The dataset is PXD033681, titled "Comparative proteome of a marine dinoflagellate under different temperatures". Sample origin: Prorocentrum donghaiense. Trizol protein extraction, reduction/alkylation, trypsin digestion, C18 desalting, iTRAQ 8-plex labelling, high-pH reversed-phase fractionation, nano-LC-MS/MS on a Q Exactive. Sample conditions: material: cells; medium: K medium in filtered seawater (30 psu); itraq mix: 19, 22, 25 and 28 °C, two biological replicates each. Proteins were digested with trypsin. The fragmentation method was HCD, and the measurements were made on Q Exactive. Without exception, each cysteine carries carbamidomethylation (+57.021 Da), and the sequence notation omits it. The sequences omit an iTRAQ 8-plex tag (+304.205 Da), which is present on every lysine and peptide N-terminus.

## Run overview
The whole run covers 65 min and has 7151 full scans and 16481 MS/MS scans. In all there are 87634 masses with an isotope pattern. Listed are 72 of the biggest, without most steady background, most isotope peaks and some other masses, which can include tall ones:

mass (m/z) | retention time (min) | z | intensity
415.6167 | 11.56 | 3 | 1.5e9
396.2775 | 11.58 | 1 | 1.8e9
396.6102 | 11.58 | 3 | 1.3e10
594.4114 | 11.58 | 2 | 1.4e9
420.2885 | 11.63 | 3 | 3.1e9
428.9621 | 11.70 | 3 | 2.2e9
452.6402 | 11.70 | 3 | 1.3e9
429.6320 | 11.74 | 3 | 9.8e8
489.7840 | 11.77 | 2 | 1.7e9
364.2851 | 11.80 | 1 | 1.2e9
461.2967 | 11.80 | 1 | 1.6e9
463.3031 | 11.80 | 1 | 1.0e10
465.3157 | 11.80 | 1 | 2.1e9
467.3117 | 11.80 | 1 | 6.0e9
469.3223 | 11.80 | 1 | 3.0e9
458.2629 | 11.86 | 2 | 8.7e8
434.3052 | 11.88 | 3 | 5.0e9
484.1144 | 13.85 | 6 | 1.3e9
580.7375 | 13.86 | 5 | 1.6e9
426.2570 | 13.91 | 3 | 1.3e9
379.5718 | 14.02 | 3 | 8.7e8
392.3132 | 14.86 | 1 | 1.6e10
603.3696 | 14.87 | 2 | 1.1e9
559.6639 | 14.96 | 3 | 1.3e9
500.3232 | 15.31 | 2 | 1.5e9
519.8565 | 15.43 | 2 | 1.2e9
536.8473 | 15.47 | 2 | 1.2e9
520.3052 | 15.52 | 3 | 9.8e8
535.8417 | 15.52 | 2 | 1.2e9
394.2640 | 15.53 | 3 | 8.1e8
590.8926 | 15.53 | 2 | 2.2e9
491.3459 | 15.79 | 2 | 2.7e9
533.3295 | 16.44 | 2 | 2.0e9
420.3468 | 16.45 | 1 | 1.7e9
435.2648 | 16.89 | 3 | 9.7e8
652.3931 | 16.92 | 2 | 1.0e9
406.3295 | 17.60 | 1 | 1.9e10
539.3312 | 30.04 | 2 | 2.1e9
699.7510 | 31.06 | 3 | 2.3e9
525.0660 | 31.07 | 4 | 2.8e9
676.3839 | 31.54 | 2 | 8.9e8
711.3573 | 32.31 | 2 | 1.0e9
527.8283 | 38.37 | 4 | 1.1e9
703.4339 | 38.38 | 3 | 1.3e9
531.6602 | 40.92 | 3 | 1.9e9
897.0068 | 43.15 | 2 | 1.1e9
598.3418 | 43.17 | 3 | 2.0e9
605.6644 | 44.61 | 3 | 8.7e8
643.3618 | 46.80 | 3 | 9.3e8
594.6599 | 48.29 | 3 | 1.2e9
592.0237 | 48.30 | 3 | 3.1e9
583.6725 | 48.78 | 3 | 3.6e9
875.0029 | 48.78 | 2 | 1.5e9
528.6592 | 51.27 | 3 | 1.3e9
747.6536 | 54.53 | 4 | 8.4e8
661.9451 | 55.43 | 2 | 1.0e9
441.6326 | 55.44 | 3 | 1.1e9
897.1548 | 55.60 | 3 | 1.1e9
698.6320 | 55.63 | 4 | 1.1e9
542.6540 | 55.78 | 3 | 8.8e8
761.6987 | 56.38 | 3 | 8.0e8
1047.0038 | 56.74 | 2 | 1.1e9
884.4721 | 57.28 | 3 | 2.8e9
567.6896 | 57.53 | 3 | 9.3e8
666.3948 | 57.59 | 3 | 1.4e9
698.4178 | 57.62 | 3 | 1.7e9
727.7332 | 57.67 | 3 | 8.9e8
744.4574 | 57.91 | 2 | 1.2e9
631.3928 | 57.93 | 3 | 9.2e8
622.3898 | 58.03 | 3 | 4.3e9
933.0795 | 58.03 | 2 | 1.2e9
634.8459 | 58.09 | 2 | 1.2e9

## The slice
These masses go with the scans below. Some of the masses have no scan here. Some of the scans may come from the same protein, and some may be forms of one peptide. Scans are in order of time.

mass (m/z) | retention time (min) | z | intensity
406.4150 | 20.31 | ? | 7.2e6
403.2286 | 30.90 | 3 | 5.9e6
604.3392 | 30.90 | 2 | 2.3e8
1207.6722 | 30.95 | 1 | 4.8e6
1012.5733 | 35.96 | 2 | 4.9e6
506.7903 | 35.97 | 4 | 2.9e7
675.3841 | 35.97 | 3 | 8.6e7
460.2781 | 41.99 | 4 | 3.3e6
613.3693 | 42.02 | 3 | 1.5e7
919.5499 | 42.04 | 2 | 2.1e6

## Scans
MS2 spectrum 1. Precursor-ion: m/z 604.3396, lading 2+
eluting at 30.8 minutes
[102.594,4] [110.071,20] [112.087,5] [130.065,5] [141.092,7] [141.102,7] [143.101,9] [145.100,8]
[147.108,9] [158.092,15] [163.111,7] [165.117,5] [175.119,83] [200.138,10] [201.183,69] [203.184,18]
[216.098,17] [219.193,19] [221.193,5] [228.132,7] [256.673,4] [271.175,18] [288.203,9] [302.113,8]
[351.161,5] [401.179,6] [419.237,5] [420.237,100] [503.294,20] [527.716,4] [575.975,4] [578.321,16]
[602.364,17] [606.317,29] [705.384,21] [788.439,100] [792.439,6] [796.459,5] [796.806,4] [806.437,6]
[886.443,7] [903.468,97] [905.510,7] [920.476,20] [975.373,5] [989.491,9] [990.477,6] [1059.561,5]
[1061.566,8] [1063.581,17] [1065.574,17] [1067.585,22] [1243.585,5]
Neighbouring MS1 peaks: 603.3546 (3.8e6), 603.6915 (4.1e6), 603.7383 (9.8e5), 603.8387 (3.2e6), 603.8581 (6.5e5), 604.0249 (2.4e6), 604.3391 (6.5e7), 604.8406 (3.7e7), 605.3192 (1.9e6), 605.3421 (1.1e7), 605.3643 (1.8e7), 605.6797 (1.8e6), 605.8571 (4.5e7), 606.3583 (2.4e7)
First choice: DWVTNIR
How sure: almost certain
Alternatives: none
From: Tryptophan synthase (PCOR1329_LOCUS27605, A0ABN9S913, Prorocentrum cordatum)
Peaks accounted for: {"112.087": "Imm-R-NH3", "158.092": "y1-NH3", "175.119": "y1", "200.138": "internal-NI-CO", "216.098": "internal-TN", "228.132": "internal-NI", "271.175": "y2-NH3", "288.203": "y2", "420.237": "b1", "503.294": "y4", "578.321": "a2", "602.364": "y5", "606.317": "b2", "705.384": "b3", "788.439": "y6", "806.437": "b4", "920.476": "b5"}

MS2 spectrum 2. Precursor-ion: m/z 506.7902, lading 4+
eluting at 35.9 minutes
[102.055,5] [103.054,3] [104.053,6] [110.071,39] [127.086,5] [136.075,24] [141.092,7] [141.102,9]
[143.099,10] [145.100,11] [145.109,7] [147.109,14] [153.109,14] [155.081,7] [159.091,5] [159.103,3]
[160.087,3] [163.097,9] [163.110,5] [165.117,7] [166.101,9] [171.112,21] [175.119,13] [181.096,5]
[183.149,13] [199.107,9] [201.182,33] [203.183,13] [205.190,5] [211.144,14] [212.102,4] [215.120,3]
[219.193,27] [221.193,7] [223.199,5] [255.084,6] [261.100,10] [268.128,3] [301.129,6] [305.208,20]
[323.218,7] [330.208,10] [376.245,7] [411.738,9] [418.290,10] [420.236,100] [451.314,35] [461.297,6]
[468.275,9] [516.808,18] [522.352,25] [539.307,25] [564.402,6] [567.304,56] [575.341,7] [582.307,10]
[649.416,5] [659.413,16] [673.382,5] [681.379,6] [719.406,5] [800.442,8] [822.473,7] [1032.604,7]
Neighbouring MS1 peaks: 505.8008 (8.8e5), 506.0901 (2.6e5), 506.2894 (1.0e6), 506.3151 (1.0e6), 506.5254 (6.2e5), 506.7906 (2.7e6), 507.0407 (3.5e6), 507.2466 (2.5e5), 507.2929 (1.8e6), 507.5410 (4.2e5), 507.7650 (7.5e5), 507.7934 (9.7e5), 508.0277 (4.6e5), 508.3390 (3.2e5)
First choice: DFIGGPTPLYHAK
How sure: almost certain
Alternatives: none
From: Tryptophan synthase (PCOR1329_LOCUS27605, A0ABN9S913, Prorocentrum cordatum)
Peaks accounted for: {"110.071": "Imm-H", "127.086": "internal-GP-CO", "136.075": "Imm-Y", "155.081": "internal-GP", "171.112": "internal-IG", "181.096": "internal-PT-H2O", "183.149": "internal-PL-CO", "199.107": "internal-PT", "211.144": "internal-PL", "212.102": "internal-GGP", "301.129": "internal-YH", "305.208": "intact tag", "330.208": "y3^2+", "411.738": "y4^2+", "420.236": "b1", "451.314": "y1", "468.275": "y5^2+", "516.808": "y6^2+", "522.352": "y2", "539.307": "a2", "567.304": "b2", "659.413": "y3", "719.406": "b4-H2O", "822.473": "y4", "1032.604": "y6"}

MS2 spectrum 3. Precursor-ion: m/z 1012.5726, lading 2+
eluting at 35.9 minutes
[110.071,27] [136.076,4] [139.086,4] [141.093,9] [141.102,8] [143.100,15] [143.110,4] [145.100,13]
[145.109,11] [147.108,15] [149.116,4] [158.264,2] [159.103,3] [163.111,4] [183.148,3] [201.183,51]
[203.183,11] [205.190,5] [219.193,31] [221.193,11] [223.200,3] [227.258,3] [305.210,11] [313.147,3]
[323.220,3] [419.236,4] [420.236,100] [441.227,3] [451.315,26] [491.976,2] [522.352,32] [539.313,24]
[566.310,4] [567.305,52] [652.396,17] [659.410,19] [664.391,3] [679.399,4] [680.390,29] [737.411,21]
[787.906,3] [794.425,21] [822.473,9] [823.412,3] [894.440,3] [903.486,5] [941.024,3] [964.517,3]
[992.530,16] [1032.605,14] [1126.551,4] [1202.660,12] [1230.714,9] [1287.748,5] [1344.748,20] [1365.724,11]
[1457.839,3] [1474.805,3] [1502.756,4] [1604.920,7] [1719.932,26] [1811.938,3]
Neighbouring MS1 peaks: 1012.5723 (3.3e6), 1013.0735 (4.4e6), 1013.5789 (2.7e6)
Same neutral mass as scan 2, at another charge and at about the same time. Recurring here: that scan's b1, b2, y1, y2, y3, y4 and y6.
First choice: DFIGGPTPLYHAK
How sure: almost certain
Alternatives: none
From: Tryptophan synthase (PCOR1329_LOCUS27605, A0ABN9S913, Prorocentrum cordatum)
Peaks accounted for: {"110.071": "Imm-H", "136.076": "Imm-Y", "305.210": "intact tag", "313.147": "internal-GGPT", "420.236": "b1", "451.315": "y1", "522.352": "y2", "539.313": "a2", "567.305": "b2", "652.396": "a3", "659.410": "y3", "680.390": "b3", "737.411": "b4", "794.425": "b5", "822.473": "y4", "992.530": "b7", "1032.605": "y6", "1202.660": "b9", "1230.714": "y8", "1287.748": "y9", "1344.748": "y10", "1365.724": "b10", "1457.839": "y11", "1604.920": "y12"}

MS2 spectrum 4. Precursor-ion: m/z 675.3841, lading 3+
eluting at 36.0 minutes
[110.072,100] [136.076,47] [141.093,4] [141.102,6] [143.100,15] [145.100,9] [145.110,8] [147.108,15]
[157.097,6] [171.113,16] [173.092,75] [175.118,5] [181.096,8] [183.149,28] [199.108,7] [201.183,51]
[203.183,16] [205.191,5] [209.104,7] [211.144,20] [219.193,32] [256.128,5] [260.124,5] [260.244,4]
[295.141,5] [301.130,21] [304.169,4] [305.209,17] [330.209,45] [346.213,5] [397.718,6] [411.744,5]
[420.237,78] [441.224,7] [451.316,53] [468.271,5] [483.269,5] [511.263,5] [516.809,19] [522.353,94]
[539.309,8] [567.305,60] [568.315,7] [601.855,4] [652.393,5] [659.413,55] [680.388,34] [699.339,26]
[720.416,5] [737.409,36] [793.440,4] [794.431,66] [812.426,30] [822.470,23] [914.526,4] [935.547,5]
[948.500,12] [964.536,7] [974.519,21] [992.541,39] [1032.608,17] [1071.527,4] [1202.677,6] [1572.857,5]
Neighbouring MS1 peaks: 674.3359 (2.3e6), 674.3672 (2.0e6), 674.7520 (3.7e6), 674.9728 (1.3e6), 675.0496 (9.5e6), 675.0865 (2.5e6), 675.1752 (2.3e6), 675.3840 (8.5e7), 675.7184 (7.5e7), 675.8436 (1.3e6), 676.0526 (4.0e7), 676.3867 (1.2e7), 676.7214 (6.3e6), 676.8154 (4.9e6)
Same neutral mass as scan 3, at another charge and at about the same time. Recurring here: scan 3's b3, b4, b5, y1, y2, y3, y4 and y6.
First choice: DFIGGPTPLYHAK
How sure: almost certain
Alternatives: none
From: Tryptophan synthase (PCOR1329_LOCUS27605, A0ABN9S913, Prorocentrum cordatum)
Peaks accounted for: {"110.072": "Imm-H", "136.076": "Imm-Y", "171.113": "internal-IG", "181.096": "internal-PT-H2O", "183.149": "internal-PL-CO", "199.108": "internal-PT", "209.104": "internal-HA", "211.144": "internal-PL", "256.128": "internal-GPT", "301.130": "internal-YH", "305.209": "intact tag", "330.209": "y3^2+", "411.744": "y4^2+", "420.237": "b1", "451.316": "y1", "511.263": "internal-PLYH", "516.809": "y6^2+", "522.353": "y2", "539.309": "a2", "567.305": "b2", "652.393": "a3", "659.413": "y3", "680.388": "b3", "720.416": "y11-H2O^2+", "737.409": "b4", "794.431": "b5", "822.470": "y4", "974.519": "b7-H2O", "1032.608": "y6"}

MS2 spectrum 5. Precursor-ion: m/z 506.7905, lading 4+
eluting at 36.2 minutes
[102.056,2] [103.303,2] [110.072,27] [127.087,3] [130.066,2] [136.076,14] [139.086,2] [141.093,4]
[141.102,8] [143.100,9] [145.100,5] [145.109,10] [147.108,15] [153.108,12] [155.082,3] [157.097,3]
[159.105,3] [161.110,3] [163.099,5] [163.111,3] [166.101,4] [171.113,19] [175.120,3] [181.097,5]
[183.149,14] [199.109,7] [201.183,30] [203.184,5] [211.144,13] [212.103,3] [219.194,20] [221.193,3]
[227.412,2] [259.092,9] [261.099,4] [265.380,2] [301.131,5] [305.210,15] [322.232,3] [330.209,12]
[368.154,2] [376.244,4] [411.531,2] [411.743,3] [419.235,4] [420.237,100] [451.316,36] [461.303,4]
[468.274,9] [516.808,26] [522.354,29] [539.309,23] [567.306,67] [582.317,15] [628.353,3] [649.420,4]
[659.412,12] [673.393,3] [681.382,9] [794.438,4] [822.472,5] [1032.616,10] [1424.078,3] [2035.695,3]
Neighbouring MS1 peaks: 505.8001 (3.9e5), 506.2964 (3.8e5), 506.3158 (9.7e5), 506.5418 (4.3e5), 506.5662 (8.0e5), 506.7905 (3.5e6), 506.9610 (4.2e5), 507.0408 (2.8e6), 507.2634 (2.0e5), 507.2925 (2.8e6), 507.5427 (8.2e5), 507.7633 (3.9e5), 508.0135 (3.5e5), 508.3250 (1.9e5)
Same precursor as scan 2 and at about the same time. The peaks in common include scan 2's y1, y2, y3, y3^2+, y4, y4^2+, y6 and y6^2+.
First choice: DFIGGPTPLYHAK
How sure: almost certain
Alternatives: none
From: Tryptophan synthase (PCOR1329_LOCUS27605, A0ABN9S913, Prorocentrum cordatum)
Peaks accounted for: {"110.072": "Imm-H", "127.087": "internal-GP-CO", "136.076": "Imm-Y", "155.082": "internal-GP", "171.113": "internal-IG", "181.097": "internal-PT-H2O", "183.149": "internal-PL-CO", "199.109": "internal-PT", "211.144": "internal-PL", "212.103": "internal-GGP", "305.210": "intact tag", "330.209": "y3^2+", "411.743": "y4^2+", "420.237": "b1", "451.316": "y1", "516.808": "y6^2+", "522.354": "y2", "539.309": "a2", "567.306": "b2", "659.412": "y3", "794.438": "b5", "822.472": "y4", "1032.616": "y6"}

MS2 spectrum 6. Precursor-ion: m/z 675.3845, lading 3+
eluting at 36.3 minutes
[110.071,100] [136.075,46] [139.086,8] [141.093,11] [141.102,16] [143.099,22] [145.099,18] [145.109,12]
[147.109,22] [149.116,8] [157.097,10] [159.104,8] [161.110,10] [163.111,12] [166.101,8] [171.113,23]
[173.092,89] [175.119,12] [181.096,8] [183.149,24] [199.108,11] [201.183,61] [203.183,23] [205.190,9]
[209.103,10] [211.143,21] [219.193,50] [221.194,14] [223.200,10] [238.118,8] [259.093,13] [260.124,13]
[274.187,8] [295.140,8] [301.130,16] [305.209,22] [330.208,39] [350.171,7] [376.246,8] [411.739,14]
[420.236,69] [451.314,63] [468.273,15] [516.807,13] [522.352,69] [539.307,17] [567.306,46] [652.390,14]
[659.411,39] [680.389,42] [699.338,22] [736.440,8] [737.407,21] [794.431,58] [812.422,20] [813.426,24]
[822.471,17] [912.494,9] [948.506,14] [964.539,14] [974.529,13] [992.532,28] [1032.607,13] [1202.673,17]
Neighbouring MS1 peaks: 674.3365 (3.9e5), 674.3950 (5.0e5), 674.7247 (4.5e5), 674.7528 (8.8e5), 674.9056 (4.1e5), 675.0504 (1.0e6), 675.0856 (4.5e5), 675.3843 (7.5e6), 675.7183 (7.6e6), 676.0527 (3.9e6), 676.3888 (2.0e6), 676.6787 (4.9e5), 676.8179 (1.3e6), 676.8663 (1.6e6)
The same neutral mass as scan 2, at another charge and at about the same time. Shared peaks include that scan's y1, y2, y3, y3^2+, y4, y4^2+, y6 and y6^2+.
First choice: DFIGGPTPLYHAK
How sure: almost certain
Alternatives: none
From: Tryptophan synthase (PCOR1329_LOCUS27605, A0ABN9S913, Prorocentrum cordatum)
Peaks accounted for: {"110.071": "Imm-H", "136.075": "Imm-Y", "171.113": "internal-IG", "181.096": "internal-PT-H2O", "183.149": "internal-PL-CO", "199.108": "internal-PT", "209.103": "internal-HA", "211.143": "internal-PL", "301.130": "internal-YH", "305.209": "intact tag", "330.208": "y3^2+", "411.739": "y4^2+", "420.236": "b1", "451.314": "y1", "516.807": "y6^2+", "522.352": "y2", "539.307": "a2", "567.306": "b2", "652.390": "a3", "659.411": "y3", "680.389": "b3", "737.407": "b4", "794.431": "b5", "822.471": "y4", "964.539": "a7", "992.532": "b7", "1032.607": "y6", "1202.673": "b9"}

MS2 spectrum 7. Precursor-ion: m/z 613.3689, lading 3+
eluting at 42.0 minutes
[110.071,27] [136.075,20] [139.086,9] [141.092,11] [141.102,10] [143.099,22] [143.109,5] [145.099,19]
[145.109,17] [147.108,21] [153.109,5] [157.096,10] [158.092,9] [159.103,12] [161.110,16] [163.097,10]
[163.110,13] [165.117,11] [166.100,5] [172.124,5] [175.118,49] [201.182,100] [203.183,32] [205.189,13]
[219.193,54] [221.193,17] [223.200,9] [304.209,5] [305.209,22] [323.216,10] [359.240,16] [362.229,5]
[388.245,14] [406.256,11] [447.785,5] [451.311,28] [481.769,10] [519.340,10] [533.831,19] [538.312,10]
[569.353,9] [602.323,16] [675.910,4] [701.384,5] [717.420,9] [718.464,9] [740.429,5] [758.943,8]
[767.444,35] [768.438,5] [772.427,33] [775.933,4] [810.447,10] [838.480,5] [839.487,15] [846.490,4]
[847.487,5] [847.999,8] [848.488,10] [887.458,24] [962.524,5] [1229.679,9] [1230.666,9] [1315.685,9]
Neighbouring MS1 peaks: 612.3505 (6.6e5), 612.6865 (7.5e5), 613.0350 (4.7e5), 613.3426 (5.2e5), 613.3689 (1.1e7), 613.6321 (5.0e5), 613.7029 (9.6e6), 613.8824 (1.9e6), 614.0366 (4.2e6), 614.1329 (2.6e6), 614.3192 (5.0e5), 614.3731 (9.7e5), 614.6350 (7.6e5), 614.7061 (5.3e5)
First choice: TLKDAVNEALR
How sure: almost certain
Alternatives: none
From: Tryptophan synthase (PCOR1329_LOCUS27605, A0ABN9S913, Prorocentrum cordatum)
Peaks accounted for: {"158.092": "y1-NH3", "175.118": "y1", "305.209": "intact tag", "359.240": "y3", "406.256": "b1", "519.340": "b2", "533.831": "b4^2+", "569.353": "b5^2+", "602.323": "y5", "675.910": "b7^2+", "701.384": "y6", "740.429": "b8^2+", "767.444": "b9-NH3^2+", "772.427": "y7", "887.458": "y8"}

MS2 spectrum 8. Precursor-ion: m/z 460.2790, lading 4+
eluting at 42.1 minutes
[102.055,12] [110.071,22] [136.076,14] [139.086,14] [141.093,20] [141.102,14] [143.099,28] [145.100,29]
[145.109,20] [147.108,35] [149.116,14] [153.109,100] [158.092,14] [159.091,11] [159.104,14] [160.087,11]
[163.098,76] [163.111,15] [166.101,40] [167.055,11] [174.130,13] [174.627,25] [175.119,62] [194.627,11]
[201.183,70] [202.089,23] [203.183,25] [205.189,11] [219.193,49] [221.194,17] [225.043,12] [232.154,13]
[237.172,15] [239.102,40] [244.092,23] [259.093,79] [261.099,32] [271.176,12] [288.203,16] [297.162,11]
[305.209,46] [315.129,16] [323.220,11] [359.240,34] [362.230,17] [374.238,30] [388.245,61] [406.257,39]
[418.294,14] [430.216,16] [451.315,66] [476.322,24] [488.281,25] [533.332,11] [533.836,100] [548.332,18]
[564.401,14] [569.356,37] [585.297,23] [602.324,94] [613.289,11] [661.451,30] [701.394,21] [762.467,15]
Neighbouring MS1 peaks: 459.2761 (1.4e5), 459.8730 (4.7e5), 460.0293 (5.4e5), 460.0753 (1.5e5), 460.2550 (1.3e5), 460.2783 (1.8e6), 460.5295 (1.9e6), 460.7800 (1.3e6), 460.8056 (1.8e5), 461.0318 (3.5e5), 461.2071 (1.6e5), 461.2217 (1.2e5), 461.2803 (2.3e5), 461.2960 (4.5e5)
The same neutral mass as scan 7, at another charge and at about the same time. Shared peaks include that scan's b1, b4^2+, b5^2+, y1, y3, y5 and y6.
First choice: TLKDAVNEALR
How sure: almost certain
Alternatives: none
From: Tryptophan synthase (PCOR1329_LOCUS27605, A0ABN9S913, Prorocentrum cordatum)
Peaks accounted for: {"102.055": "Imm-E", "158.092": "y1-NH3", "175.119": "y1", "271.176": "y2-NH3", "288.203": "y2", "305.209": "intact tag", "315.129": "internal-NEA", "359.240": "y3", "406.257": "b1", "476.322": "b3^2+", "488.281": "y4", "533.836": "b4^2+", "569.356": "b5^2+", "585.297": "y5-NH3", "602.324": "y5", "701.394": "y6"}

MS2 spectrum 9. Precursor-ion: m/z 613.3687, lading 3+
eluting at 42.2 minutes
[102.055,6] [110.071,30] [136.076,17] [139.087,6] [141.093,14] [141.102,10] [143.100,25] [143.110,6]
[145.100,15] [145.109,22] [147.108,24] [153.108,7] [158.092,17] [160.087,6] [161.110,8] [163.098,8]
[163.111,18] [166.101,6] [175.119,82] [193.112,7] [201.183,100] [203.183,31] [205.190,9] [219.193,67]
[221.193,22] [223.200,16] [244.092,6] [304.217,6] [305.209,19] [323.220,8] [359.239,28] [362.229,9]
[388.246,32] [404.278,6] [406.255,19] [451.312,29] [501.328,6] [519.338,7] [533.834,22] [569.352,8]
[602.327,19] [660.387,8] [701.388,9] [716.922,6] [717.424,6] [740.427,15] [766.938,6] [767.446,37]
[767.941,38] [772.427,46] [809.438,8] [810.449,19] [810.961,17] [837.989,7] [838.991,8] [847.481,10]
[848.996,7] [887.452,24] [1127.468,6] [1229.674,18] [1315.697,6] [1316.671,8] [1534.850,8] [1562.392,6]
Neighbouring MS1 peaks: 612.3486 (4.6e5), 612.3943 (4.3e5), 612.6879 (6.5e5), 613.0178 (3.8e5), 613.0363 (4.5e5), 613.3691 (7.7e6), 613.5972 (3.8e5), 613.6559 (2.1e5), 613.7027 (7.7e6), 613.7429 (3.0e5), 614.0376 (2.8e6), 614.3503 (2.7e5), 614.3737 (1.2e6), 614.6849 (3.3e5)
The same precursor as scan 7 and at about the same time. Recurring here: scan 7's b5^2+, b8^2+, y1, y3, y5, y6, y7 and y8.
First choice: TLKDAVNEALR
How sure: almost certain
Alternatives: none
From: Tryptophan synthase (PCOR1329_LOCUS27605, A0ABN9S913, Prorocentrum cordatum)
Peaks accounted for: {"102.055": "Imm-E", "158.092": "y1-NH3", "175.119": "y1", "305.209": "intact tag", "359.239": "y3", "406.255": "b1", "501.328": "b2-H2O", "519.338": "b2", "533.834": "b4^2+", "569.352": "b5^2+", "602.327": "y5", "660.387": "y9^2+", "701.388": "y6", "716.922": "y10^2+", "717.424": "y10^2+ M+1", "740.427": "b8^2+", "766.938": "b9-H2O^2+", "767.446": "b9-NH3^2+", "767.941": "b9-NH3^2+ M+1", "772.427": "y7", "887.452": "y8"}

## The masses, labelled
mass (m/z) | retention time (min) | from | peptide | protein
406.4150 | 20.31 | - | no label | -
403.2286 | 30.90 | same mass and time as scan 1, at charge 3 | DWVTNIR | Tryptophan synthase (A0ABN9S913)
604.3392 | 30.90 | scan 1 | DWVTNIR | Tryptophan synthase (A0ABN9S913)
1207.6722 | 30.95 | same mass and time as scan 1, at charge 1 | DWVTNIR | Tryptophan synthase (A0ABN9S913)
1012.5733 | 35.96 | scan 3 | DFIGGPTPLYHAK | Tryptophan synthase (A0ABN9S913)
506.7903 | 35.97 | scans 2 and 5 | DFIGGPTPLYHAK | Tryptophan synthase (A0ABN9S913)
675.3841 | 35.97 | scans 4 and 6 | DFIGGPTPLYHAK | Tryptophan synthase (A0ABN9S913)
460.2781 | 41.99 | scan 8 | TLKDAVNEALR | Tryptophan synthase (A0ABN9S913)
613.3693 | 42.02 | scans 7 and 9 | TLKDAVNEALR | Tryptophan synthase (A0ABN9S913)
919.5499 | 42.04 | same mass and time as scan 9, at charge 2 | TLKDAVNEALR | Tryptophan synthase (A0ABN9S913)

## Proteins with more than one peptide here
- Scans 1, 2, 3, 4, 5, 6, 7, 8 and 9: 3 peptides of Tryptophan synthase (PCOR1329_LOCUS27605, A0ABN9S913, Prorocentrum cordatum). These scans cover residues 360-372 and 475-492 of its 627 residues.